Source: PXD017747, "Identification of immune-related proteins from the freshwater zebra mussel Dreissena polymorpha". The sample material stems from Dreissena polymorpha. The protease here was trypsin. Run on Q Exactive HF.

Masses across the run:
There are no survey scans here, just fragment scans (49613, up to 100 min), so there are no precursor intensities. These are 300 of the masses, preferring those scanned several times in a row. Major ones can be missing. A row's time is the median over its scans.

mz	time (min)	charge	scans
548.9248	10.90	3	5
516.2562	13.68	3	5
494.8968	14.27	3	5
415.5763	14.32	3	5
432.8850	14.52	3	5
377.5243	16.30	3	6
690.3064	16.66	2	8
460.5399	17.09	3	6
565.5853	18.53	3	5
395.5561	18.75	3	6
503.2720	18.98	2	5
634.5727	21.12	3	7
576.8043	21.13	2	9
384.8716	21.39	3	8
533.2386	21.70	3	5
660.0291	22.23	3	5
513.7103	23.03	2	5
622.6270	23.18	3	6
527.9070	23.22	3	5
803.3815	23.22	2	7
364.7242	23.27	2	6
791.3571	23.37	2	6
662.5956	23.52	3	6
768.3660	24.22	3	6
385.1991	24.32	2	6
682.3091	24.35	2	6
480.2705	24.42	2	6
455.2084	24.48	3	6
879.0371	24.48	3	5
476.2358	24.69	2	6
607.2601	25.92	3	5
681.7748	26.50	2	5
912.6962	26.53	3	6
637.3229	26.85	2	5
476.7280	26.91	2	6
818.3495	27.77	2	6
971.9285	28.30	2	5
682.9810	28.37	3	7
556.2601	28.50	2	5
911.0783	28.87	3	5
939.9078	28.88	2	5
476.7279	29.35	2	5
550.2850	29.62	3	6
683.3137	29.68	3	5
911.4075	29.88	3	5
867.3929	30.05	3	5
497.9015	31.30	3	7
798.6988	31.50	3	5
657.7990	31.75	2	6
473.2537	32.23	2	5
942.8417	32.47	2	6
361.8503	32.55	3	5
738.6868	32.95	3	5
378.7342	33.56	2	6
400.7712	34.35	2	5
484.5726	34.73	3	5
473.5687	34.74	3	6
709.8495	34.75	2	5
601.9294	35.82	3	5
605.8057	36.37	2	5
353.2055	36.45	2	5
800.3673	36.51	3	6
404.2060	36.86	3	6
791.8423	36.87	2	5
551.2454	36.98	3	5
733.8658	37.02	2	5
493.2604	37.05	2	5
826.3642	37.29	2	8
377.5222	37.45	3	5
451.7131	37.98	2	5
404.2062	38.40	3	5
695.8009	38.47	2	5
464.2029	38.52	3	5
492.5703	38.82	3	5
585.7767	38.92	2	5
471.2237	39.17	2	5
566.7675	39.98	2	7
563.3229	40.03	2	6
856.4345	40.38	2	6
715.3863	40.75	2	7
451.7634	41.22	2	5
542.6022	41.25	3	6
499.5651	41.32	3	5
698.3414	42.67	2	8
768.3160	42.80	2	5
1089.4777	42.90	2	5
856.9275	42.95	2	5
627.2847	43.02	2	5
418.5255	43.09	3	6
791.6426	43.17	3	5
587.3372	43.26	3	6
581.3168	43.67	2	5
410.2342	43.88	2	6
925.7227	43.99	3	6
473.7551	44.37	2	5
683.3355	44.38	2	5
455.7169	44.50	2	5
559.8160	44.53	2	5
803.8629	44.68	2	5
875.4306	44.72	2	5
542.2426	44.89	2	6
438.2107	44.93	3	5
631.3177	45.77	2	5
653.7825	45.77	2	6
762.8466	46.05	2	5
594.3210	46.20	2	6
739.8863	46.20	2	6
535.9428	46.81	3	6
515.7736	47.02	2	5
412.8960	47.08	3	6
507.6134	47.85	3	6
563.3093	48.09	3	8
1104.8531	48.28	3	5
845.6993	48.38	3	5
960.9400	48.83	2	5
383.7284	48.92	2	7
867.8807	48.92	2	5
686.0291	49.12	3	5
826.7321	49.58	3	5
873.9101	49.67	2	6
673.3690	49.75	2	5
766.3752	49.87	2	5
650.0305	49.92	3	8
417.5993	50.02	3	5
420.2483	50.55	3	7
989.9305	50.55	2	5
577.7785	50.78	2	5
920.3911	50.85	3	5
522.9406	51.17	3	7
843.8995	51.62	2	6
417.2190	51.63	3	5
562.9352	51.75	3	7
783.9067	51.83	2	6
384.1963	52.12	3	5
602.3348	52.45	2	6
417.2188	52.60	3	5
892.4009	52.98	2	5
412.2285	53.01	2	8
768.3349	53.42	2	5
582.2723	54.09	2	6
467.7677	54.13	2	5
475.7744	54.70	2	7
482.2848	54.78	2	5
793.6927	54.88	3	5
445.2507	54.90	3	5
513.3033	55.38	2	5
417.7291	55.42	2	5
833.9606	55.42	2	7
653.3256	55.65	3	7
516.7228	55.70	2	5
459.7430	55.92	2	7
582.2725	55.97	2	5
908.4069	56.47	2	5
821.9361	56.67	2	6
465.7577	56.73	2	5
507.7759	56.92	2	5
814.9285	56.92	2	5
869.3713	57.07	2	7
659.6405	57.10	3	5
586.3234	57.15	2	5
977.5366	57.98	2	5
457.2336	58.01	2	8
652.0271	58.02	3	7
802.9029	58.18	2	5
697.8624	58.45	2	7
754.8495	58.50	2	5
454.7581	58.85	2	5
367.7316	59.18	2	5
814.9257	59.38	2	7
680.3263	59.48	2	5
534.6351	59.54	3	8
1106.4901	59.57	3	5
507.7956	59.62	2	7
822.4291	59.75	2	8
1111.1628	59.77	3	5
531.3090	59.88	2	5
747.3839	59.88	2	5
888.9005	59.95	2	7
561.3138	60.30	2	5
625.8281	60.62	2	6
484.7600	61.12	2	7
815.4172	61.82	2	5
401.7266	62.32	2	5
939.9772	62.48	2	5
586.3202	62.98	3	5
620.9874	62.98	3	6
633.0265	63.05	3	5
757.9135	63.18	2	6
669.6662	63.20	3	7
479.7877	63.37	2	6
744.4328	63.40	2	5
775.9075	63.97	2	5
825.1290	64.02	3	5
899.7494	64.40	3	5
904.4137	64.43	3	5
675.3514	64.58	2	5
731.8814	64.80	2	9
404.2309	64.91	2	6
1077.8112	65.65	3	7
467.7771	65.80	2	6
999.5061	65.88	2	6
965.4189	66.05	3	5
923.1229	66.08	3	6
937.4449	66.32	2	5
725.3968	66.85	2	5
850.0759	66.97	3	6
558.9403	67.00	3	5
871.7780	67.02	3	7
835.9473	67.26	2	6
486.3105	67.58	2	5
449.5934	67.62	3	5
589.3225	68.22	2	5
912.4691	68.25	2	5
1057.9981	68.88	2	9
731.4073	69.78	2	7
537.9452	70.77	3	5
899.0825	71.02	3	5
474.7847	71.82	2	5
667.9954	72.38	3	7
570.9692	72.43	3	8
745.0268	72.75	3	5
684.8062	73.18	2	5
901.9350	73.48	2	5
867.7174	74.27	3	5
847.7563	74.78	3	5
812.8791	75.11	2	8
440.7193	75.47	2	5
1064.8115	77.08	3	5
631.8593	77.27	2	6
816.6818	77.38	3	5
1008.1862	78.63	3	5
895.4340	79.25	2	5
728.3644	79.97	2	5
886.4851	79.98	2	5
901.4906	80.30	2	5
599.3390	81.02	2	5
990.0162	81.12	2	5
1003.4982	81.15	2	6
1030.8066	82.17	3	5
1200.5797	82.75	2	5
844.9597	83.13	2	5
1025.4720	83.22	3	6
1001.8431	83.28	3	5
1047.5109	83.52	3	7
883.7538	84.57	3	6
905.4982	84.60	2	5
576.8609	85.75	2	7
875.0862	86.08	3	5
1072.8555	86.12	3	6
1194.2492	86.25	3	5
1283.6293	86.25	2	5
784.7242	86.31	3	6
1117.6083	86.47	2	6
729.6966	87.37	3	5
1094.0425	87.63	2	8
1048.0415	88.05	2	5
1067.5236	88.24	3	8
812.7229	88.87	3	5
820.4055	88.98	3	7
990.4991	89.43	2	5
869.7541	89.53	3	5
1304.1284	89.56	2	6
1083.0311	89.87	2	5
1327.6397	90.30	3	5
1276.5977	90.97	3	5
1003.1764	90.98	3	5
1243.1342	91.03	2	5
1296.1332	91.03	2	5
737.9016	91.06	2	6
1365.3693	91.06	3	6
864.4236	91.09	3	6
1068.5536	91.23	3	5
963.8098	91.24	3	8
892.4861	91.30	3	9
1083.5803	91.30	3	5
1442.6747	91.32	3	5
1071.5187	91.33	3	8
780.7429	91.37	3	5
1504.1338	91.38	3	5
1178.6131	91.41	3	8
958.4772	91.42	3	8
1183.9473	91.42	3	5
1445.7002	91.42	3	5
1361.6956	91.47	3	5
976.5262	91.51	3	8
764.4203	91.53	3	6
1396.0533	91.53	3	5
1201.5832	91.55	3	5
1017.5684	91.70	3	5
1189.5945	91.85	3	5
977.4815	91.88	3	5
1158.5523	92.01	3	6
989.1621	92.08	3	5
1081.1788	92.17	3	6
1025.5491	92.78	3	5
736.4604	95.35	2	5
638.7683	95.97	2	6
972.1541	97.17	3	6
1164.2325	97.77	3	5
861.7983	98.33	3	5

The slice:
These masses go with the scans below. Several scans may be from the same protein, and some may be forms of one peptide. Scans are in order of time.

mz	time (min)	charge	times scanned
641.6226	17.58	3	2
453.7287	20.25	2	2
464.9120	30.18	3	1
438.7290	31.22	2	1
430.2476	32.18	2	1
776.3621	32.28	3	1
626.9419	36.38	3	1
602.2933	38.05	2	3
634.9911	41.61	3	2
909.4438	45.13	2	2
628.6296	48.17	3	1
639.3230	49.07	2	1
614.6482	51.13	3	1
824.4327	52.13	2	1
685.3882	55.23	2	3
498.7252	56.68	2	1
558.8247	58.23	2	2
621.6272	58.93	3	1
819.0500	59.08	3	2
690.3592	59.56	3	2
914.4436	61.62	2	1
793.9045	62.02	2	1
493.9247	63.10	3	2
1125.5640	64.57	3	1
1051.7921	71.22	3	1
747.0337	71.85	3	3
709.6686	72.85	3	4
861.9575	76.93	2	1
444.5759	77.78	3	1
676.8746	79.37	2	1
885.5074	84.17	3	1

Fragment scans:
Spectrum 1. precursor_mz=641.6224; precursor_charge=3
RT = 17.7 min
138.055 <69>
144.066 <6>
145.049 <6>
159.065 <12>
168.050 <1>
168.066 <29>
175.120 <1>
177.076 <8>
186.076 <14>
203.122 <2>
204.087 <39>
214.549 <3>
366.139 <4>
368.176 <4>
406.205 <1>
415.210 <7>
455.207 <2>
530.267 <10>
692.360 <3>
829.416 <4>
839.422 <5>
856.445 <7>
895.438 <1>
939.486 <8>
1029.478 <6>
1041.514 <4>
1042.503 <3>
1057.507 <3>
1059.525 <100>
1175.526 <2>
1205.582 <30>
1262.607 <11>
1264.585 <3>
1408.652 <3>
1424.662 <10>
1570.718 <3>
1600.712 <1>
Peak labels: nothing assigned
Putative peptide: unidentified

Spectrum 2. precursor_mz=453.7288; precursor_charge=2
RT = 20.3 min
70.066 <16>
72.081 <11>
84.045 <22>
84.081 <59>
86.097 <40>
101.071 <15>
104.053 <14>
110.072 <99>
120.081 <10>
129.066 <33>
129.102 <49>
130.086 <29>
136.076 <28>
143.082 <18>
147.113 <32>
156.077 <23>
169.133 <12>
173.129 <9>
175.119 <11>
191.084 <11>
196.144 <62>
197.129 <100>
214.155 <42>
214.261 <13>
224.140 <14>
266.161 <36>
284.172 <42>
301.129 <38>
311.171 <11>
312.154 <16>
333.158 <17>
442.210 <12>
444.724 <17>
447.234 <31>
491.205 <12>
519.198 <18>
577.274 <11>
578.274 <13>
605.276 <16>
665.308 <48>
Peak labels:
y1+: 147.113
y2+: 284.172
y3+: 447.234
y4+: 578.274
y5+: 665.308
y5++: 333.158
y1-H2O+: 129.102
y1-NH3+: 130.086
y2-H2O+: 266.161
b2-H2O+: 224.140
b3-H2O+: 311.171
b3-NH3+: 312.154
b4-H2O+: 442.210
b5-H2O+: 605.276
a1+: 101.071
a2+: 214.155
prec-H2O++: 444.724
internal-YH: 301.129
internal-SMYH: 519.198
imm(Q-NH3): 84.045
imm(K-NH3): 84.081
imm(L/I): 86.097
imm(M): 104.053
imm(H): 110.072
imm(Y): 136.076
Putative peptide: QISMYHK
Conf.: almost certain
Not ruled out: -

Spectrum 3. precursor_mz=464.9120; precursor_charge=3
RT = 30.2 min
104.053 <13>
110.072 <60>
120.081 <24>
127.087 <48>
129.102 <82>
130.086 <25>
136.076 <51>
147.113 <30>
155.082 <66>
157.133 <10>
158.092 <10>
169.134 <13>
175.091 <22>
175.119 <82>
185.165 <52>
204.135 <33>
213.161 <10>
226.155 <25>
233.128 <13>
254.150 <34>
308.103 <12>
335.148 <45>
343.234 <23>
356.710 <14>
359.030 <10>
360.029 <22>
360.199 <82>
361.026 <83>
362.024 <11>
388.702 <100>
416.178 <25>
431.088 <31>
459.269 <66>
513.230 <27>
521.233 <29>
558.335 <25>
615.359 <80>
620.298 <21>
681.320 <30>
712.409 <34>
Peak labels:
y1+: 175.119
y4+: 360.199
y5+: 459.269
y6+: 558.335
y7+: 615.359
y8+: 712.409
y8++: 356.710
b4+: 416.178
b5+: 513.230
b7+: 681.320
y1-NH3+: 158.092
internal-PGV: 254.150
Putative peptide: KDDGPPAPGVVGAGR
Conf.: almost certain
Not ruled out: -

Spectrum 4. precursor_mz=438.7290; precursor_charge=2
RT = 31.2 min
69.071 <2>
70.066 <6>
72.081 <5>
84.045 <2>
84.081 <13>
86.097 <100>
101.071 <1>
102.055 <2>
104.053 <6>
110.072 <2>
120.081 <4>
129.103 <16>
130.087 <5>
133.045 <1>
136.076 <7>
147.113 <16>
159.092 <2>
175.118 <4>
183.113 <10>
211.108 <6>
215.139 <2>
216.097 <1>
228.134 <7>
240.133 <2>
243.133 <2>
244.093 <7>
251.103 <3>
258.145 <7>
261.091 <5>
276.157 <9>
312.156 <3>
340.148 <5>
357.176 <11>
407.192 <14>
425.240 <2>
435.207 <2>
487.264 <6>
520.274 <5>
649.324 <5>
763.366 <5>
Peak labels:
y1+: 147.113
y2+: 276.157
y3+: 407.192
y4+: 520.274
y5+: 649.324
y6+: 763.366
b2+: 228.134
b3+: 357.176
y1-H2O+: 129.103
y1-NH3+: 130.087
y2-H2O+: 258.145
b2-NH3+: 211.108
b3-NH3+: 340.148
internal-EI-CO: 215.139
internal-NE-CO: 216.097
internal-EI: 243.133
internal-NE: 244.093
internal-ME: 261.091
imm(E-H2O): 84.045
imm(K-NH3): 84.081
imm(L/I): 86.097
imm(E): 102.055
imm(M): 104.053
Putative peptide: LNEIMEK
Conf.: almost certain
Not ruled out: -

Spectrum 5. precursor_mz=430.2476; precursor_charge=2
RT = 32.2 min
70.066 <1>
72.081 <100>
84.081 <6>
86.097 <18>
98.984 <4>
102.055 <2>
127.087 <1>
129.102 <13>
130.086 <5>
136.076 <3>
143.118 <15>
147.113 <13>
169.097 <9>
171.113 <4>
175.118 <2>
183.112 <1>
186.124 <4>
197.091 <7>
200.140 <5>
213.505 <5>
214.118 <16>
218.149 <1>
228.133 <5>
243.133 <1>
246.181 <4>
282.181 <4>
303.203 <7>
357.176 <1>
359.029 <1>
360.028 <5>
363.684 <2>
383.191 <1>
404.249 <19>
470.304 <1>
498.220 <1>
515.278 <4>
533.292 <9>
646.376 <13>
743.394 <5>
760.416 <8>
Peak labels:
y1+: 147.113
y2+: 246.181
y3+: 303.203
y4+: 404.249
y5+: 533.292
y6+: 646.376
y7+: 760.416
b2+: 214.118
y1-H2O+: 129.102
y1-NH3+: 130.086
y5-H2O+: 515.278
y7-NH3+: 743.394
b2-NH3+: 197.091
a2+: 186.124
internal-NL-CO: 200.140
internal-NL: 228.133
internal-LE: 243.133
internal-NLE: 357.176
imm(V): 72.081
imm(K-NH3): 84.081
imm(L/I): 86.097
imm(E): 102.055
Putative peptide: VNLETGVK
Conf.: almost certain
Not ruled out: -

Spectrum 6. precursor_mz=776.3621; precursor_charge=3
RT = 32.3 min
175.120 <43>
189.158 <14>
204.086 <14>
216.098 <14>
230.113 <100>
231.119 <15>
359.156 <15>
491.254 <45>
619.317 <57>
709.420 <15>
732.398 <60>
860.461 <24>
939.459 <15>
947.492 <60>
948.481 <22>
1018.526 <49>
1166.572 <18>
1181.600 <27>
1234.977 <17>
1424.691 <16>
Peak labels:
y1+: 175.120
y4+: 491.254
y5+: 619.317
y6+: 732.398
y7+: 860.461
y8+: 947.492
y9+: 1018.526
y10+: 1181.600
y12+: 1424.691
b2+: 230.113
b3+: 359.156
internal-SQ: 216.098
b2+ 13C: 231.119
Putative peptide: TQEAEESKNEYASQLQTTNR
Conf.: almost certain
Not ruled out: -

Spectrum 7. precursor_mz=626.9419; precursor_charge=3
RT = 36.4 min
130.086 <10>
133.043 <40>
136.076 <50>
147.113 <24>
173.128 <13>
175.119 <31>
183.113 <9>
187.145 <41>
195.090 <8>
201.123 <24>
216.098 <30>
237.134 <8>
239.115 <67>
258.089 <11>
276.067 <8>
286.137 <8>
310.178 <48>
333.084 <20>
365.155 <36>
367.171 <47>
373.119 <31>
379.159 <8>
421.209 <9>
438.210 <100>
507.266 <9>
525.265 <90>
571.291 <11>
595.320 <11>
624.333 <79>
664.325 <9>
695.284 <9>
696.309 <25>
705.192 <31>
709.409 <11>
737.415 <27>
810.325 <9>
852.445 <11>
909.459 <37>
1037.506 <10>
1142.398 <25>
Peak labels:
y1+: 147.113
y2+: 310.178
y4+: 525.265
y5+: 624.333
y6+: 737.415
y7+: 852.445
y8+: 909.459
b2+: 239.115
b3+: 367.171
b4+: 438.210
b6+: 695.284
b7+: 810.325
b10+: 1142.398
y1-NH3+: 130.086
y3-NH3+: 421.209
internal-SQ: 216.098
internal-PC[Carbamidomethyl]: 258.089
internal-C[Carbamidomethyl]D: 276.067
internal-GDI: 286.137
internal-DC[Carbamidomethyl]G: 333.084
internal-PC[Carbamidomethyl]D: 373.119
internal-SQY: 379.159
internal-PC[Carbamidomethyl]DC[Carbamidomethyl]GD: 705.192
imm(C(cam)): 133.043
imm(Y): 136.076
Putative peptide: THQAPC[Carbamidomethyl]DC[Carbamidomethyl]GDIVSQYK
Conf.: almost certain
Not ruled out: -

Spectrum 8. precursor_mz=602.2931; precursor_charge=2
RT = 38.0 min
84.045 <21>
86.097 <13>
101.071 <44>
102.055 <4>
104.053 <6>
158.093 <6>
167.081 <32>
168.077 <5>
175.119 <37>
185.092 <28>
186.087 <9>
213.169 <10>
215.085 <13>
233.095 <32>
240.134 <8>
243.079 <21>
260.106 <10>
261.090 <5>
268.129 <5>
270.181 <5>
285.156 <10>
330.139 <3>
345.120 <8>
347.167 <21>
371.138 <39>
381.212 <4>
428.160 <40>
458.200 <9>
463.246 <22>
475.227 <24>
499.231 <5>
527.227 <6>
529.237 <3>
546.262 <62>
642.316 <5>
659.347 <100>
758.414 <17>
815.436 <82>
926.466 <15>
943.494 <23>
Peak labels:
y1+: 175.119
y4+: 475.227
y5+: 546.262
y6+: 659.347
y7+: 758.414
y8+: 815.436
y9+: 943.494
b2+: 261.090
y1-NH3+: 158.093
y4-NH3+: 458.200
y5-NH3+: 529.237
y6-NH3+: 642.316
y9-NH3+: 926.466
y9-H2O++: 463.246
b2-H2O+: 243.079
b3-H2O+: 371.138
b4-H2O+: 428.160
b5-H2O+: 527.227
a1+: 102.055
a2+: 233.095
internal-QG: 186.087
internal-MQ: 260.106
internal-GVL: 270.181
internal-QGV: 285.156
imm(E-H2O): 84.045
imm(L/I): 86.097
imm(Q): 101.071
imm(M): 104.053
Putative peptide: EMQGVLAEGNR
Conf.: almost certain
Not ruled out: -

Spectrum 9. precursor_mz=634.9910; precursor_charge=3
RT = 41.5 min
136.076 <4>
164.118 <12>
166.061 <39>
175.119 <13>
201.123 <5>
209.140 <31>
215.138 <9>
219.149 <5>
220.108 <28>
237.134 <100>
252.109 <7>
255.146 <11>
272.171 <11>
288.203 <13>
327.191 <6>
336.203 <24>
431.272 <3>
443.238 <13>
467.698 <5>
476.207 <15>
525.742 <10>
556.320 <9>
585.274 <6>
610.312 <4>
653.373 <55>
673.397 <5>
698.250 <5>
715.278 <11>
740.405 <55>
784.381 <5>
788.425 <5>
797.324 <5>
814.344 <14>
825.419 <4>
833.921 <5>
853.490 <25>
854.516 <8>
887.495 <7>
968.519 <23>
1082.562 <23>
Peak labels:
y1+: 175.119
y2+: 272.171
y4+: 443.238
y5+: 556.320
y6+: 653.373
y6++: 327.191
y7+: 740.405
y8+: 853.490
y9+: 968.519
y10+: 1082.562
y11++: 610.312
y14++: 784.381
y15++: 833.921
b2+: 237.134
b3+: 336.203
b9++: 525.742
y2-NH3+: 255.146
a2+: 209.140
internal-IS: 201.123
internal-NH: 252.109
Putative peptide: VHVFSNHNDISPLGNPR
Conf.: more likely than not
Not ruled out: -

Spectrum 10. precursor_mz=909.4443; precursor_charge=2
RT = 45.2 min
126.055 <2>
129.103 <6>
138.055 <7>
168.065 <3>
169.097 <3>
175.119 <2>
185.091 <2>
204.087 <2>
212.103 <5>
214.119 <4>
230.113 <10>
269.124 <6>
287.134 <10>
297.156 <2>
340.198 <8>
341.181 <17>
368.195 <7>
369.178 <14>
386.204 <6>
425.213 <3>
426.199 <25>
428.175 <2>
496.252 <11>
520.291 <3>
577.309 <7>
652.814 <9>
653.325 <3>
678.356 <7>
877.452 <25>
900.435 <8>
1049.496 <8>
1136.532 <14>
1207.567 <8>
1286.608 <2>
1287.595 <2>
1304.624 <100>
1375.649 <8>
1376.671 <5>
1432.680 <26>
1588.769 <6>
Peak labels:
y1+: 175.119
y4+: 520.291
y5+: 577.309
y6+: 678.356
y8+: 877.452
y10+: 1049.496
y11+: 1136.532
y12+: 1207.567
y13+: 1304.624
y13++: 652.814
y14+: 1375.649
y15+: 1432.680
y17+: 1588.769
b2+: 230.113
b3+: 287.134
b4+: 386.204
y13-H2O+: 1286.608
y13-NH3+: 1287.595
b2-H2O+: 212.103
b3-H2O+: 269.124
b4-H2O+: 368.195
b4-NH3+: 369.178
b5-H2O+: 425.213
b5-NH3+: 426.199
b6-H2O+: 496.252
prec-H2O++: 900.435
internal-AP: 169.097
internal-GVG: 214.119
internal-GAPA: 297.156
internal-PASGD: 428.175
Putative peptide: QTGVGAPASGDAQTGPFTR
Conf.: almost certain
Not ruled out: -

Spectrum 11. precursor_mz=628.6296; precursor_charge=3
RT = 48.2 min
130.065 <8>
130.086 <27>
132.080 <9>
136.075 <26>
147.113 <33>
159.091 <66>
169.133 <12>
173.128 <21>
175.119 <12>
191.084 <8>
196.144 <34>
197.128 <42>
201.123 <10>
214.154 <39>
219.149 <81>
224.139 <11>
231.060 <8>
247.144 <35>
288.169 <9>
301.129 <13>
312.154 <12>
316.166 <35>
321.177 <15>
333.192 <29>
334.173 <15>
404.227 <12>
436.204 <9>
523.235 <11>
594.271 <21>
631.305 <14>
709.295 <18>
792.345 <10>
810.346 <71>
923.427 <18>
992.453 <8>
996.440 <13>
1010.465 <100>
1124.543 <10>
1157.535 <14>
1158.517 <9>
Peak labels:
y1+: 147.113
y2+: 333.192
y3+: 404.227
y9+: 996.440
y10+: 1124.543
y11++: 631.305
y1-NH3+: 130.086
y2-NH3+: 316.166
b2-H2O+: 224.139
b3-NH3+: 312.154
b7-NH3++: 436.204
a2+: 214.154
imm(Y): 136.075
imm(W): 159.091
Putative peptide: QISMYHKDDGSFAAWK
Conf.: highly likely
Not ruled out: -

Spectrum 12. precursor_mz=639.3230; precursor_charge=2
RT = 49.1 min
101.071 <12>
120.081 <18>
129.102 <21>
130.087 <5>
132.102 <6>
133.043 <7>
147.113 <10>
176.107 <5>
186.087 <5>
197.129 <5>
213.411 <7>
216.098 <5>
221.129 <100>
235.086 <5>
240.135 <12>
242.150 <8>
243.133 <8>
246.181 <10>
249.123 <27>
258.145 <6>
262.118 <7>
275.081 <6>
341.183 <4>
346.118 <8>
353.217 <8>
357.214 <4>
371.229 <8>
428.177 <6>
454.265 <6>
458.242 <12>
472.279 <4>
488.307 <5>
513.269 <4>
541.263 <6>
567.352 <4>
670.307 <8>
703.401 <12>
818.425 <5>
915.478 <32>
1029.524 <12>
Peak labels:
y1+: 147.113
y2+: 246.181
y4+: 488.307
y6+: 703.401
y7+: 818.425
y8+: 915.478
y8++: 458.242
y9+: 1029.524
b2+: 249.123
y1-H2O+: 129.102
y1-NH3+: 130.087
y3-H2O+: 357.214
a2+: 221.129
internal-TN: 216.098
internal-LE: 243.133
internal-FN: 262.118
internal-NPDT: 428.177
internal-PDTNL: 541.263
internal-PDTNLE: 670.307
imm(F): 120.081
Putative peptide: TFNPDTNLEVK
Conf.: almost certain
Not ruled out: -

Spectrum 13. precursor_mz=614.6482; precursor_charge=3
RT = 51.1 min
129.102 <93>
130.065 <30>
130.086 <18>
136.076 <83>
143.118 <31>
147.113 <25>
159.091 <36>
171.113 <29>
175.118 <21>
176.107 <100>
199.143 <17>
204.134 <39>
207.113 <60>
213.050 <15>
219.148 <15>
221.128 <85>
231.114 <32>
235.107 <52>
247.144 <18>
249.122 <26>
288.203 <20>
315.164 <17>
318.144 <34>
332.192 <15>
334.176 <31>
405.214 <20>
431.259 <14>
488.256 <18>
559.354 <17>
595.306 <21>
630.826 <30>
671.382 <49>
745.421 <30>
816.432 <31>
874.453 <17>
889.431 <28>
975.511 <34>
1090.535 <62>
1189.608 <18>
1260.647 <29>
Peak labels:
y1+: 147.113
y2+: 204.134
y3+: 332.192
y4+: 431.259
y5+: 559.354
y7+: 745.421
y8+: 874.453
y9+: 975.511
y9++: 488.256
y10+: 1090.535
y11+: 1189.608
y11++: 595.306
y12+: 1260.647
y12++: 630.826
b2+: 249.122
y1-H2O+: 129.102
y1-NH3+: 130.086
y3-NH3+: 315.164
y6-NH3+: 671.382
b2-H2O+: 231.114
b3-H2O+: 318.144
a2+: 221.128
internal-VA-CO: 143.118
internal-VA: 171.113
internal-SF-CO: 207.113
internal-FV-CO: 219.148
internal-SF: 235.107
internal-FV: 247.144
internal-SFV: 334.176
internal-SFVA: 405.214
Putative peptide: FTSFVAVDTEGEKVQGK
Conf.: almost certain
Not ruled out: -

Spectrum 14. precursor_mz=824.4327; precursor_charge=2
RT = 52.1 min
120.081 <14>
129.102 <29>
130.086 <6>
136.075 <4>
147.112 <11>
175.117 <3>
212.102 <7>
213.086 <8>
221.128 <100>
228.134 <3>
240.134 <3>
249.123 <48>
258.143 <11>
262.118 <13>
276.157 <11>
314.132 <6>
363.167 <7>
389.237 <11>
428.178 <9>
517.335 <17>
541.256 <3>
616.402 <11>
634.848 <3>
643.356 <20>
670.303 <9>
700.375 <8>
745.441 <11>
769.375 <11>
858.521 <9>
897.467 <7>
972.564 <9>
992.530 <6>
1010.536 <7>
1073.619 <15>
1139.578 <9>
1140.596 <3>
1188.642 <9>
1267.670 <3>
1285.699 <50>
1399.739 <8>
Against scan 12, the neutral mass is about 370.22 Da heavier. The peaks in common include scan 12's b2+ and y1+. Moved by the same mass: that scan's y2+ to 616.402 (y5+ here), y4+ to 858.521 (y7+ here), y6+ to 1073.619 (y9+ here), y7+ to 1188.642 (y10+ here), y8+ to 1285.699 (y11+ here).
Peak labels:
y1+: 147.112
y2+: 276.157
y3+: 389.237
y4+: 517.335
y5+: 616.402
y6+: 745.441
y7+: 858.521
y8+: 972.564
y9+: 1073.619
y10+: 1188.642
y11+: 1285.699
y11++: 643.356
y12+: 1399.739
y12++: 700.375
b2+: 249.123
b3+: 363.167
y1-H2O+: 129.102
y1-NH3+: 130.086
y2-H2O+: 258.143
y11-H2O+: 1267.670
y11-NH3++: 634.848
a2+: 221.128
internal-NP: 212.102
internal-PD: 213.086
internal-NL: 228.134
internal-FN: 262.118
internal-PDT: 314.132
internal-NPDT: 428.178
internal-PDTNLE: 670.303
imm(F): 120.081
Putative peptide: TFNPDTNLEVKIEK
Conf.: almost certain
Not ruled out: -

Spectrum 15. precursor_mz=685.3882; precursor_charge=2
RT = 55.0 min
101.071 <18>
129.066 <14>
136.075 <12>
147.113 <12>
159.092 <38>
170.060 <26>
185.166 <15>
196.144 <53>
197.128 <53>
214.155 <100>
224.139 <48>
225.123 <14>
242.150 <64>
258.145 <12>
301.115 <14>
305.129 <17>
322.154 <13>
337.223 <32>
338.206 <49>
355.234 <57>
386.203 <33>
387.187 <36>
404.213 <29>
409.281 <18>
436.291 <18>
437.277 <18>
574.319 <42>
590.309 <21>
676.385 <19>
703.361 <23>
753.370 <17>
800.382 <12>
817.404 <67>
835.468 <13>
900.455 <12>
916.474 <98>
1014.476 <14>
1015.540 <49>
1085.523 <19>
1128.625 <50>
Peak labels:
y1+: 147.113
y3+: 404.213
y5+: 574.319
y6+: 703.361
y7+: 817.404
y8+: 916.474
y9+: 1015.540
y10+: 1128.625
b2+: 242.150
b3+: 355.234
y2-H2O+: 258.145
y3-H2O+: 386.203
y3-NH3+: 387.187
y7-NH3+: 800.382
b2-H2O+: 224.139
b2-NH3+: 225.123
b3-H2O+: 337.223
b3-NH3+: 338.206
b4-H2O+: 436.291
b4-NH3+: 437.277
b8-H2O+: 835.468
a1+: 101.071
a2+: 214.155
prec-H2O++: 676.385
internal-NEG: 301.115
Putative peptide: QLLVVNEGIQEK
Conf.: almost certain
Not ruled out: -

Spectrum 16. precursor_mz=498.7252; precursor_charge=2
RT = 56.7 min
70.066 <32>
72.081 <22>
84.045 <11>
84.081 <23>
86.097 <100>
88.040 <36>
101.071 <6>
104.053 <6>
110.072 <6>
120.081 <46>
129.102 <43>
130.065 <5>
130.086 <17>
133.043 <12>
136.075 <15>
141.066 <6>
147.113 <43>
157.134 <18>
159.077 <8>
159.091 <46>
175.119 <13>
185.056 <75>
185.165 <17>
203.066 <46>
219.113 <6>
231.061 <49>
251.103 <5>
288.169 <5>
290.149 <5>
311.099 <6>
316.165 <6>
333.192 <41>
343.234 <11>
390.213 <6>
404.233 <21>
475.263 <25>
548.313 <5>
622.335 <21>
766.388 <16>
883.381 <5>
Against scan 11, the neutral mass is about 887.43 Da lighter. Recurring here: that scan's y1+, y2+ and y3+.
Peak labels:
y1+: 147.113
y2+: 333.192
y3+: 404.233
y4+: 475.263
y5+: 622.335
y7+: 766.388
b2+: 231.061
y1-H2O+: 129.102
y1-NH3+: 130.086
y2-NH3+: 316.165
a1+: 88.040
a2+: 203.066
internal-FA: 219.113
internal-FAA: 290.149
imm(K-NH3): 84.081
imm(F): 120.081
imm(W): 159.091
Putative peptide: DDGSFAAWK
Conf.: almost certain
Not ruled out: -

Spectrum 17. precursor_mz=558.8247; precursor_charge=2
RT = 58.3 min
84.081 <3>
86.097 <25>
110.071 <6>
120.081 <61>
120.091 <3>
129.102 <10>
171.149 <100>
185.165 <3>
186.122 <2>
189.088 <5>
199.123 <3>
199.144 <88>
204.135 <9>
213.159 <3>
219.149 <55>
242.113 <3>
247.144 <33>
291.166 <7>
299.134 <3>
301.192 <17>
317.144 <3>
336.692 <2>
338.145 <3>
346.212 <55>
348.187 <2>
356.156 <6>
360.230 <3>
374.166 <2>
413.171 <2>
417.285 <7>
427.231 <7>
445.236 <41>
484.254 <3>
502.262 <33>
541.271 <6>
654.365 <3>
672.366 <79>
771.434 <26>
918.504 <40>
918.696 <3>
Peak labels:
y2+: 204.135
y3+: 291.166
y4+: 348.187
y5+: 445.236
y6+: 502.262
y8+: 672.366
y9+: 771.434
y10+: 918.504
b2+: 199.144
b3+: 346.212
y1-H2O+: 129.102
y2-H2O+: 186.122
y5-H2O+: 427.231
y6-H2O+: 484.254
y7-H2O+: 541.271
a2+: 171.149
internal-VI-CO: 185.165
internal-VI: 213.159
internal-VF-CO: 219.149
internal-PGS: 242.113
internal-VF: 247.144
internal-GPGS: 299.134
internal-FVI: 360.230
imm(K-NH3): 84.081
imm(L/I): 86.097
imm(F): 120.081
Putative peptide: VVFVIGGPGSGK
Conf.: almost certain
Not ruled out: -

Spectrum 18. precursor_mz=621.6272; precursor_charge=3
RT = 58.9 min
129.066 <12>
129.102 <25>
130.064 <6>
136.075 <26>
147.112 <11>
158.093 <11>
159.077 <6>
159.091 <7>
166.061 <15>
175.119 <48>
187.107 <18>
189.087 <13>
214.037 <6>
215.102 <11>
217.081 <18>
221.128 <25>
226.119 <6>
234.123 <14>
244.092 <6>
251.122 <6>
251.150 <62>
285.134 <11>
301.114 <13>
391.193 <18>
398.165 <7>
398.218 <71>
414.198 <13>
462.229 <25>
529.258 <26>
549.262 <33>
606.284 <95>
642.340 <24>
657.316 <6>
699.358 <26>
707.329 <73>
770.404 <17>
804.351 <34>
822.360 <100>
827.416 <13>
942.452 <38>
Peak labels:
y1+: 175.119
y3+: 391.193
y4+: 462.229
y5+: 549.262
y6+: 606.284
y7+: 707.329
y8+: 822.360
b2+: 251.150
b3+: 398.218
b4+: 529.258
b5+: 642.340
b6+: 699.358
b7+: 770.404
b8+: 827.416
b9+: 942.452
y1-NH3+: 158.093
y8-H2O+: 804.351
internal-GA: 129.066
internal-TG: 159.077
internal-DV-CO: 187.107
internal-DT-CO: 189.087
internal-DV: 215.102
internal-DT: 217.081
internal-AGD: 244.092
internal-HF: 285.134
internal-GAGD: 301.114
Putative peptide: LHFMLGAGDVDTGSASER
Conf.: almost certain
Not ruled out: -

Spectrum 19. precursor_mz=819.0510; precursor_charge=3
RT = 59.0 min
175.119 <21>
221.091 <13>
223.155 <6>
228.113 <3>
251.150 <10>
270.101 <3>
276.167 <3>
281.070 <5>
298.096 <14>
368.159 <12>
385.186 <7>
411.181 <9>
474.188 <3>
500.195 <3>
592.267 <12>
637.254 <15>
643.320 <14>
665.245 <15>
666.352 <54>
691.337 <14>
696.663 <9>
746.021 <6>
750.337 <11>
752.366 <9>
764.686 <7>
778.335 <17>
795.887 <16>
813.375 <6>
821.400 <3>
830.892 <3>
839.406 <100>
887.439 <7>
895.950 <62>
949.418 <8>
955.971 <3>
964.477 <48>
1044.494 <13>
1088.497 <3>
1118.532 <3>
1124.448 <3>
Peak labels:
y1+: 175.119
y6+: 592.267
y7+: 691.337
y9+: 949.418
y12++: 666.352
y14++: 752.366
y15++: 795.887
y16++: 839.406
y17++: 895.950
y18++: 964.477
y19++: 1044.494
y19+++: 696.663
b2+: 221.091
b3+: 368.159
b5+: 665.245
b6+: 778.335
b10+: 1124.448
y10-NH3+: 1088.497
y16-NH3++: 830.892
y17-NH3++: 887.439
y18-NH3++: 955.971
a5+: 637.254
a6+: 750.337
prec-NH3+++: 813.375
internal-HL-CO: 223.155
internal-HL: 251.150
internal-C[Carbamidomethyl]H-CO: 270.101
internal-C[Carbamidomethyl]H: 298.096
internal-C[Carbamidomethyl]HL: 411.181
Putative peptide: YGFC[Carbamidomethyl]HLSSGDLLREEVGSGSER
Conf.: almost certain
Not ruled out: -

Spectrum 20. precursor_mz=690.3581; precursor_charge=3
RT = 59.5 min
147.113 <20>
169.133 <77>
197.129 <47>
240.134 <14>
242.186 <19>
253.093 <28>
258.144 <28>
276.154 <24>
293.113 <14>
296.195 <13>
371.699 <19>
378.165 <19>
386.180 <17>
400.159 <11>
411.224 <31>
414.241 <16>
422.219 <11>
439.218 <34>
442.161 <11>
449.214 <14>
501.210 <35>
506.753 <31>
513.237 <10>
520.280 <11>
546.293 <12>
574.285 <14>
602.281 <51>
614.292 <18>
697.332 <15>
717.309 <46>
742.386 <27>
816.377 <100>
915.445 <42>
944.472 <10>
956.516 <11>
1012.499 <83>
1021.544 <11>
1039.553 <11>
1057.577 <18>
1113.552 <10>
Peak labels:
y1+: 147.113
y2+: 276.154
y3+: 439.218
y4+: 602.281
y5+: 717.309
y6+: 816.377
y7+: 915.445
y8+: 1012.499
y8++: 506.753
y9+: 1113.552
b2+: 242.186
b6+: 742.386
b6++: 371.699
b8+: 956.516
b9+: 1057.577
y2-H2O+: 258.144
b9-H2O+: 1039.553
b9-H2O++: 520.280
internal-PV-CO: 169.133
internal-PV: 197.129
internal-HD: 253.093
internal-YE: 293.113
internal-PVV: 296.195
internal-VDY: 378.165
internal-TFH: 386.180
internal-FHD: 400.159
internal-PVVD: 411.224
internal-DYY: 442.161
internal-TFHD: 501.210
internal-PVVDY: 574.285
Putative peptide: LKTFHDITTPVVDYYEK
Conf.: almost certain
Not ruled out: -

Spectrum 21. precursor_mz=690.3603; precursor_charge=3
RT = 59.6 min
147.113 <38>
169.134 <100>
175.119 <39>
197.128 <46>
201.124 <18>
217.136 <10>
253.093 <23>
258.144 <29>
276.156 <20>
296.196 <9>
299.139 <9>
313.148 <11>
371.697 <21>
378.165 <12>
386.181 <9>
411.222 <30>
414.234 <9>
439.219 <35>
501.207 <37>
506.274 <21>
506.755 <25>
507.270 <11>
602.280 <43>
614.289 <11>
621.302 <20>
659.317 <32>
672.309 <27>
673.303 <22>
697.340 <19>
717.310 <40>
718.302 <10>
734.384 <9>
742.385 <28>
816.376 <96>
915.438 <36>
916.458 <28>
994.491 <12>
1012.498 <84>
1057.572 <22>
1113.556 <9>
The same precursor as scan 20 and at about the same time. Recurring here: that scan's y3+, y4+, y5+, y6+, y7+, y8+, y8++ and y9+.
Peak labels:
y1+: 147.113
y2+: 276.156
y3+: 439.219
y4+: 602.280
y5+: 717.310
y6+: 816.376
y7+: 915.438
y8+: 1012.498
y8++: 506.755
y9+: 1113.556
b6+: 742.385
b6++: 371.697
b9+: 1057.572
b13++: 734.384
y2-H2O+: 258.144
y8-H2O+: 994.491
internal-PV-CO: 169.134
internal-PV: 197.128
internal-HD: 253.093
internal-PVV: 296.196
internal-VDY: 378.165
internal-TFH: 386.181
internal-PVVD: 411.222
internal-TFHD: 501.207
Putative peptide: LKTFHDITTPVVDYYEK
Conf.: almost certain
Not ruled out: -

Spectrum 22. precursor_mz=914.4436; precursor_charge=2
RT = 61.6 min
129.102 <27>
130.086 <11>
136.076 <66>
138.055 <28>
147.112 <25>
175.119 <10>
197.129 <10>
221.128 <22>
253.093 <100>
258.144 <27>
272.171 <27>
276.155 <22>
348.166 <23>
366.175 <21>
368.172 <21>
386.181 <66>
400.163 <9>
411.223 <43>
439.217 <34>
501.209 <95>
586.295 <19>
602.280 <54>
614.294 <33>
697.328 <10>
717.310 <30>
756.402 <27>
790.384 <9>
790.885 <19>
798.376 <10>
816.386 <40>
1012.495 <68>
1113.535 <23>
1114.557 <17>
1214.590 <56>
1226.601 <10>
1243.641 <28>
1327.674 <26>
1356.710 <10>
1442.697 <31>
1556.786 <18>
Compared with scan 20, this peptide measures about 241.18 Da lighter. The peaks in common include that scan's y1+, y2+, y3+, y4+, y5+ and y9+. Moved by the same mass: scan 20's b6+ to 501.209 (b4+ here), b9+ to 816.386 (b7+ here).
Peak labels:
y1+: 147.112
y2+: 276.155
y3+: 439.217
y4+: 602.280
y5+: 717.310
y9+: 1113.535
y10+: 1214.590
y11+: 1327.674
y12+: 1442.697
y13++: 790.384
b3+: 386.181
b4+: 501.209
b5+: 614.294
b7+: 816.386
b11+: 1226.601
y1-H2O+: 129.102
y1-NH3+: 130.086
y2-H2O+: 258.144
b3-H2O+: 368.172
b6-H2O+: 697.328
b7-H2O+: 798.376
a2+: 221.128
a5+: 586.295
internal-PV: 197.129
internal-HD: 253.093
internal-HDI: 366.175
internal-FHD: 400.163
internal-PVVD: 411.223
imm(Y): 136.076
Putative peptide: TFHDITTPVVDYYEK
Conf.: almost certain
Not ruled out: -

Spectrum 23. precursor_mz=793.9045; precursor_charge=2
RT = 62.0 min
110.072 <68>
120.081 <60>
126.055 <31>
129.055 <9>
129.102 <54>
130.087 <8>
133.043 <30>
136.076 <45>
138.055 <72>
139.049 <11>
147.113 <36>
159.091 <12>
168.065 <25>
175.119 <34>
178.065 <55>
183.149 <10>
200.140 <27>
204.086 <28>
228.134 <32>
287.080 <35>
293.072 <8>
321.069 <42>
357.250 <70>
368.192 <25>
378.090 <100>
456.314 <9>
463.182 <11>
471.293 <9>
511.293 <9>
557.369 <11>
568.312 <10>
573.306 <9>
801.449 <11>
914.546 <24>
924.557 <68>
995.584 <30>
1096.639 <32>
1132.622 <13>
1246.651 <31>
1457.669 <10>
Peak labels:
y1+: 147.113
y3+: 357.250
y4+: 456.314
y5+: 557.369
y9+: 924.557
y10+: 995.584
y11+: 1096.639
b2+: 321.069
b3+: 378.090
y1-H2O+: 129.102
y1-NH3+: 130.087
a1+: 133.043
a2+: 293.072
internal-PNGV: 368.192
internal-PNGVTV: 568.312
Putative peptide: C[Carbamidomethyl]C[Carbamidomethyl]GLTAPNGVTVPLK
Conf.: almost certain
Not ruled out: -

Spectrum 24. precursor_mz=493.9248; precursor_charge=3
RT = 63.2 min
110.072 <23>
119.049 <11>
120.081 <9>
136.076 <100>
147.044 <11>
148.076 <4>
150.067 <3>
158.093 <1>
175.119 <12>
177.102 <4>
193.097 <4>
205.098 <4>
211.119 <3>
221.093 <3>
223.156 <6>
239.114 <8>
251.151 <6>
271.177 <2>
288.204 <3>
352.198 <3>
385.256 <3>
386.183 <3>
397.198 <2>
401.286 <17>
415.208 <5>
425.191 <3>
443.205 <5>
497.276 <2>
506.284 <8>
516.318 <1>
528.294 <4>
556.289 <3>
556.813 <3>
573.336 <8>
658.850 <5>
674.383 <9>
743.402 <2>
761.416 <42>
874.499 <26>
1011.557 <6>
Peak labels:
y1+: 175.119
y2+: 288.204
y3+: 401.286
y4+: 516.318
y5+: 573.336
y6+: 674.383
y7+: 761.416
y8+: 874.499
y9+: 1011.557
y9++: 506.284
y10++: 556.813
y12++: 658.850
b2+: 221.093
y1-NH3+: 158.093
y2-NH3+: 271.177
y7-H2O+: 743.402
y9-H2O++: 497.276
a2+: 193.097
internal-GF-CO: 177.102
internal-GF: 205.098
internal-TH-CO: 211.119
internal-HL-CO: 223.156
internal-TH: 239.114
internal-HL: 251.151
internal-THL: 352.198
internal-FTH: 386.183
internal-GFTH: 443.205
imm(H): 110.072
imm(F): 120.081
imm(Y): 136.076
Putative peptide: YGFTHLSTGDLLR
Conf.: almost certain
Not ruled out: -

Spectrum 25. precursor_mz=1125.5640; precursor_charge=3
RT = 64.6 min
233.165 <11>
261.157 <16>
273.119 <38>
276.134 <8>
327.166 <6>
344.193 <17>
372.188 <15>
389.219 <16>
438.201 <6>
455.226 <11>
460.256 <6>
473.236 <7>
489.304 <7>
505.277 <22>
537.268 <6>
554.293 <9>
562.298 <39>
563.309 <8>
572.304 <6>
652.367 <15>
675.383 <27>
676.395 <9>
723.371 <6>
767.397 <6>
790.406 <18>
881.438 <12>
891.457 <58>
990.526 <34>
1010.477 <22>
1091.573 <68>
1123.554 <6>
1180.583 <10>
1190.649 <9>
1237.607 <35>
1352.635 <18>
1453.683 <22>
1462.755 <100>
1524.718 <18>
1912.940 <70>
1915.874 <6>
Peak labels: nothing assigned
Putative peptide: not identified

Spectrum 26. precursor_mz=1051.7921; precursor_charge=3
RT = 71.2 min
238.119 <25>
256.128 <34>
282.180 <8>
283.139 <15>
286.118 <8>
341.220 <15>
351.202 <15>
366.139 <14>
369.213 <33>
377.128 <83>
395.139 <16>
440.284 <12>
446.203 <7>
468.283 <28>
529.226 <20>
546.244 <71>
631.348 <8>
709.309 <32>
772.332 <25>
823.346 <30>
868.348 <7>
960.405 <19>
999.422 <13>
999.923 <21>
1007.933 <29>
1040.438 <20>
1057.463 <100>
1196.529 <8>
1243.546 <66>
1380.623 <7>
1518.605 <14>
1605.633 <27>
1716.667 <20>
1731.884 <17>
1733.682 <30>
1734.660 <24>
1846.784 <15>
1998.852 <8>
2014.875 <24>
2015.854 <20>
Peak labels:
y4+: 546.244
y5+: 709.309
y6+: 823.346
y7+: 960.405
y8+: 1057.463
y8++: 529.226
y9+: 1243.546
y11+: 1518.605
y12+: 1605.633
y13+: 1733.682
y14+: 1846.784
y16+: 2014.875
y16++: 1007.933
b3+: 395.139
y8-NH3+: 1040.438
y13-NH3+: 1716.667
y16-NH3++: 999.422
b3-H2O+: 377.128
internal-PGT-H2O: 238.119
internal-PGT: 256.128
internal-PAI: 282.180
internal-NPA: 283.139
internal-PGTL: 369.213
internal-YNPA: 446.203
internal-PGTLV: 468.283
internal-PGTLVY: 631.348
y16-NH3++ 13C: 999.923
Putative peptide: FSC[Carbamidomethyl]PGTLVYNPAIQSC[Carbamidomethyl]DWPHNYPC[Carbamidomethyl]RN
Conf.: highly likely
Not ruled out: -

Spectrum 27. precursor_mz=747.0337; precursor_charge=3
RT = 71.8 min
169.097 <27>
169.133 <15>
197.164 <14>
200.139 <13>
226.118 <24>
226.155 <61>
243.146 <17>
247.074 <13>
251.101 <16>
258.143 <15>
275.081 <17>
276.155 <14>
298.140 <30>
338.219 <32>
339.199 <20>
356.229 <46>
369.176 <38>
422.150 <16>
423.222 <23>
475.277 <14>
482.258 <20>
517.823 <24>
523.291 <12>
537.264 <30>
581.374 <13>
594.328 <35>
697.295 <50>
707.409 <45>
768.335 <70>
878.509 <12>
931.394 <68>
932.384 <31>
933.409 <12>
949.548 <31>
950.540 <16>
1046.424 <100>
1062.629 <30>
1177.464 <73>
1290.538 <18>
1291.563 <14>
Peak labels:
y2+: 276.155
y3+: 423.222
y4+: 537.264
y5+: 697.295
y6+: 768.335
y7+: 931.394
y8+: 1046.424
y9+: 1177.464
y10+: 1290.538
b2+: 243.146
b3+: 356.229
b8+: 878.509
b9+: 949.548
b9++: 475.277
b10+: 1062.629
y2-H2O+: 258.143
b2-NH3+: 226.118
b3-H2O+: 338.219
b3-NH3+: 339.199
internal-KP: 226.155
internal-MD: 247.074
internal-C[Carbamidomethyl]N: 275.081
internal-C[Carbamidomethyl]NF: 422.150
Putative peptide: KNLT[Dehydrated]KPVDALMDYAC[Carbamidomethyl]NFEK
Conf.: about even
Not ruled out: KNLTKPVD[Dehydrated]ALMDYAC[Carbamidomethyl]NFEK (less likely)
The fragments leave the site open.

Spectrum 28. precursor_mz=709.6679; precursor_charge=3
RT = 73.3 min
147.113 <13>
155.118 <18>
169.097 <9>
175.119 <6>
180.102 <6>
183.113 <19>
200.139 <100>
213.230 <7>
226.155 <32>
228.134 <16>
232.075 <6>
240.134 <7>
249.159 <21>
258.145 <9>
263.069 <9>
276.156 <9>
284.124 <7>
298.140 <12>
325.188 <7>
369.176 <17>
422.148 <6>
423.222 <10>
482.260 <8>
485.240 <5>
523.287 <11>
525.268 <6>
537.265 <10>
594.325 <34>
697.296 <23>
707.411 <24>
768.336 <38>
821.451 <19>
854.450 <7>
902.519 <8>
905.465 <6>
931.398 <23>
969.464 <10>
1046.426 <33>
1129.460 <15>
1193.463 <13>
Peak labels:
y1+: 147.113
y2+: 276.156
y3+: 423.222
y4+: 537.265
y5+: 697.296
y6+: 768.336
y7+: 931.398
y8+: 1046.426
y9+: 1193.463
b2+: 228.134
b8+: 821.451
y2-H2O+: 258.145
y9-CH4SO+: 1129.460
a2+: 200.139
internal-KP: 226.155
internal-AC[Carbamidomethyl]: 232.075
internal-M[Oxidation]D: 263.069
internal-C[Carbamidomethyl]NF: 422.148
Putative peptide: NLT[Dehydrated]KPVDALM[Oxidation]DYAC[Carbamidomethyl]NFEK
Conf.: about even
Not ruled out: NLTKPVD[Dehydrated]ALM[Oxidation]DYAC[Carbamidomethyl]NFEK (less likely)
The fragments leave the site open.

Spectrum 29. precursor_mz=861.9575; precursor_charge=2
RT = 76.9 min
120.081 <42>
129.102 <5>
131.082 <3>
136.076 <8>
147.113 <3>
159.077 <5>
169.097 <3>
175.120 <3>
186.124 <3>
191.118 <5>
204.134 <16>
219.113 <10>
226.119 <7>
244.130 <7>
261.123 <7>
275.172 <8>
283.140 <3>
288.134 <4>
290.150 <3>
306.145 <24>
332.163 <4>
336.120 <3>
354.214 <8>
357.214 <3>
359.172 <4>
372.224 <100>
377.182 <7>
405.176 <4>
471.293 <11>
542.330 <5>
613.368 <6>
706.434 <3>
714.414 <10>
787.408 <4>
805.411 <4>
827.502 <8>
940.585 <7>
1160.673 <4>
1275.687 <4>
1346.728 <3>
Peak labels:
y1+: 147.113
y2+: 204.134
y3+: 275.172
y4+: 372.224
y5+: 471.293
y6+: 542.330
y7+: 613.368
y8+: 714.414
y9+: 827.502
y10+: 940.585
y12+: 1160.673
y13+: 1275.687
y14+: 1346.728
b2+: 159.077
b3+: 306.145
b4+: 377.182
y1-H2O+: 129.102
y2-H2O+: 186.124
y4-H2O+: 354.214
b3-H2O+: 288.134
b4-H2O+: 359.172
a2+: 131.082
internal-PA: 169.097
internal-AF-CO: 191.118
internal-AF: 219.113
internal-PAG: 226.119
internal-TAA: 244.130
internal-AFA: 290.150
internal-DGY: 336.120
internal-LTAA: 357.214
internal-FAAD: 405.176
imm(F): 120.081
imm(Y): 136.076
Putative peptide: SAFAADGYLLTAAVPAGK
Conf.: almost certain
Not ruled out: -

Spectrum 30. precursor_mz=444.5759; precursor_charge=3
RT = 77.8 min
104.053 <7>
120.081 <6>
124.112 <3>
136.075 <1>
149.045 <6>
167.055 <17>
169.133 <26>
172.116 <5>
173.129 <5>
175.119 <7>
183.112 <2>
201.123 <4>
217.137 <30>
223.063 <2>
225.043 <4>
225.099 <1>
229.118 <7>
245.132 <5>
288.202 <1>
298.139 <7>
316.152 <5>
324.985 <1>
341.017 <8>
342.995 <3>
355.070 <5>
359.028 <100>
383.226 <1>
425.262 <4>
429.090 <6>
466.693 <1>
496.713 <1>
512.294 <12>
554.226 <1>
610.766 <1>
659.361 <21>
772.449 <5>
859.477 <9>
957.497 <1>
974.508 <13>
Peak labels:
y1+: 175.119
y2+: 288.202
y3+: 425.262
y4+: 512.294
y5+: 659.361
y6+: 772.449
y7+: 859.477
y8+: 974.508
b2+: 245.132
a2+: 217.137
internal-LDS-H2O: 298.139
internal-LDS: 316.152
imm(M): 104.053
imm(F): 120.081
Putative peptide: IMLDSLFSHLR
Conf.: almost certain
Not ruled out: -

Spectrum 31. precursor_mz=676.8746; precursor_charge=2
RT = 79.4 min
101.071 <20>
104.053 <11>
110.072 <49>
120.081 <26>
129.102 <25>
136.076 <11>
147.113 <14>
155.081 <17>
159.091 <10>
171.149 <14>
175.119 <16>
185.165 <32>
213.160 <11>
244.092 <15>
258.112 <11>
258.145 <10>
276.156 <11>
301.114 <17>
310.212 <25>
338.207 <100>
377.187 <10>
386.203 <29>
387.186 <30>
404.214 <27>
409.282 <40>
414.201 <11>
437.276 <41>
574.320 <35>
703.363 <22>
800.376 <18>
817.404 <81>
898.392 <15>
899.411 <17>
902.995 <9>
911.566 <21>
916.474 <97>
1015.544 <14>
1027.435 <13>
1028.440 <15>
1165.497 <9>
Relative to scan 15, the neutral mass is about 17.03 Da lighter. Shared peaks include that scan's y1+, y3+, y5+, y6+, y7+, y8+ and y9+. Shifted by that mass: scan 15's b3+ to 338.207.
Peak labels:
y1+: 147.113
y2+: 276.156
y3+: 404.214
y5+: 574.320
y6+: 703.363
y7+: 817.404
y8+: 916.474
y9+: 1015.544
b3+: 338.207
b4+: 437.276
y1-H2O+: 129.102
y2-H2O+: 258.145
y3-H2O+: 386.203
y3-NH3+: 387.186
y7-NH3+: 800.376
a3+: 310.212
a4+: 409.282
internal-LV-CO: 185.165
internal-LV: 213.160
internal-NE: 244.092
internal-NEG: 301.114
internal-NEGI: 414.201
imm(Q): 101.071
Putative peptide: [Gln->pyro-Glu]-QLLVVNEGIQEK
Conf.: almost certain
Not ruled out: -

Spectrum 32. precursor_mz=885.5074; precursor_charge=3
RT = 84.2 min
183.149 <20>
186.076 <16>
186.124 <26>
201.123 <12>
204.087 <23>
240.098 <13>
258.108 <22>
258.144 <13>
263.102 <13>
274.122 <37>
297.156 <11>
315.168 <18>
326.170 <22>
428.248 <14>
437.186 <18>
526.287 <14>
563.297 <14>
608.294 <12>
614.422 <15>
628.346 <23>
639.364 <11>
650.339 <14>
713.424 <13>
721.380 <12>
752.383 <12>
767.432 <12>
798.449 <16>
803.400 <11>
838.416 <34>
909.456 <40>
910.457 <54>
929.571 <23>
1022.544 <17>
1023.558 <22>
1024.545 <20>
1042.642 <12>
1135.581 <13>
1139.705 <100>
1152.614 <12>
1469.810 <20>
Peak labels:
y5+: 614.422
y8+: 929.571
y9+: 1042.642
y10+: 1139.705
b2+: 186.124
b3+: 315.168
b4+: 428.248
b7+: 713.424
b3-H2O+: 297.156
internal-PLD: 326.170
internal-PLDTV: 526.287
Putative peptide: GKELTAIM[Oxidation]EKGELVPLDTVLQLLK
Conf.: highly likely
Not ruled out: -

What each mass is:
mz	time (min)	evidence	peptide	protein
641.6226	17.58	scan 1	unlabelled	-
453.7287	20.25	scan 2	QISMYHK	Uncharacterized protein (A0A9D4DMR7)
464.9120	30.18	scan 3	KDDGPPAPGVVGAGR	Sphingomyelin phosphodiesterase (A0A9D4RXY7)
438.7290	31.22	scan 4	LNEIMEK	adenylate kinase (A0A9D4FHM8)
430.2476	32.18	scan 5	VNLETGVK	Uncharacterized protein (A0A9D4DMR7)
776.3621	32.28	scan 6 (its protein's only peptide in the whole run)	TQEAEESKNEYASQLQTTNR	Formin-binding protein 1-like (A0A9D4FR11) (rests on one peptide)
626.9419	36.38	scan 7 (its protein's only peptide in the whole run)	THQAPC[Carbamidomethyl]DC[Carbamidomethyl]GDIVSQYK	Fibrinogen C-terminal domain-containing protein (A0A9D4I6J8) (rests on one peptide)
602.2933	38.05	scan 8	EMQGVLAEGNR	Uncharacterized protein (A0A9D4DMR7)
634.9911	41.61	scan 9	VHVFSNHNDISPLGNPR (uncertain)	-
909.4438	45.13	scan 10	QTGVGAPASGDAQTGPFTR	Chitinase (A0A9D4DZV5)
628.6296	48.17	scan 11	QISMYHKDDGSFAAWK	Uncharacterized protein (A0A9D4DMR7)
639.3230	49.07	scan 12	TFNPDTNLEVK	Uncharacterized protein (A0A9D4DMR7)
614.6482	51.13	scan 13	FTSFVAVDTEGEKVQGK	von Willebrand factor A domain-containing protein 5A-like (A0A9D4K8V2)
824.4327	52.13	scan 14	TFNPDTNLEVKIEK	Uncharacterized protein (A0A9D4DMR7)
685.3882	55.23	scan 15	QLLVVNEGIQEK	Uncharacterized protein (A0A9D4DMR7)
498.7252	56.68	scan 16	DDGSFAAWK	Uncharacterized protein (A0A9D4DMR7)
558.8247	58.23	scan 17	VVFVIGGPGSGK	adenylate kinase (A0A9D4FHM8)
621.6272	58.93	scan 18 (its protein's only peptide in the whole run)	LHFMLGAGDVDTGSASER	Uncharacterized protein (A0A9D4INR0) (rests on one peptide)
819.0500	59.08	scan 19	YGFC[Carbamidomethyl]HLSSGDLLREEVGSGSER	adenylate kinase (A0A9D4FHM8)
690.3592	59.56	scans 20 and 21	LKTFHDITTPVVDYYEK	adenylate kinase (A0A9D4FHM8)
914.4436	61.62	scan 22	TFHDITTPVVDYYEK	adenylate kinase (A0A9D4FHM8)
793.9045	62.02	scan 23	C[Carbamidomethyl]C[Carbamidomethyl]GLTAPNGVTVPLK	von Willebrand factor A domain-containing protein 5A-like (A0A9D4K8V2)
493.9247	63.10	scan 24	YGFTHLSTGDLLR	adenylate kinase (A0A9D4FHM8)
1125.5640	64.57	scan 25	unlabelled	-
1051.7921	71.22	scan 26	FSC[Carbamidomethyl]PGTLVYNPAIQSC[Carbamidomethyl]DWPHNYPC[Carbamidomethyl]RN	Chitinase (A0A9D4DZV5)
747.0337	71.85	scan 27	KNLT[Dehydrated]KPVDALMDYAC[Carbamidomethyl]NFEK (site uncertain)	Uncharacterized protein (A0A9D4DMR7)
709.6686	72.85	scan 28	NLT[Dehydrated]KPVDALM[Oxidation]DYAC[Carbamidomethyl]NFEK (only a guess)	Uncharacterized protein (A0A9D4DMR7), if the peptide is right
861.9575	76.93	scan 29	SAFAADGYLLTAAVPAGK	Chitinase (A0A9D4DZV5)
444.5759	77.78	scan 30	IMLDSLFSHLR	Sphingomyelin phosphodiesterase (A0A9D4RXY7)
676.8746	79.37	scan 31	[Gln->pyro-Glu]-QLLVVNEGIQEK	Uncharacterized protein (A0A9D4DMR7)
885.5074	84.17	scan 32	GKELTAIM[Oxidation]EKGELVPLDTVLQLLK	adenylate kinase (A0A9D4FHM8)

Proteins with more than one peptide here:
- Scans 2, 5, 8, 11, 12, 14, 15, 16, 27 and 31: 9 peptides of Uncharacterized protein (DPMN_187128, A0A9D4DMR7). These scans cover residues 148-159, 286-301, 361-371, 523-536, 683-690 and 820-838 of its 957 residues. Scan 28 may belong here too.
- Scans 3 and 30: 2 peptides of Sphingomyelin phosphodiesterase (DPMN_009325, A0A9D4RXY7). These scans cover residues 242-256 and 268-278 of its 621 residues.
- Scans 4, 17, 19, 20, 21, 22, 24 and 32: 7 peptides of adenylate kinase (DPMN_152544, A0A9D4FHM8). These scans cover residues 25-36, 47-59, 69-92, 165-181, 243-264 and 268-274 of its 406 residues.
- Scans 10, 26 and 29: 3 peptides of Chitinase (DPMN_170692, A0A9D4DZV5). These scans cover residues 174-191, 281-299 and 464-489 of its 489 residues.
- Scans 13 and 23: 2 peptides of von Willebrand factor A domain-containing protein 5A-like (DPMN_108447, A0A9D4K8V2). These scans cover residues 16-30 and 602-618 of its 675 residues.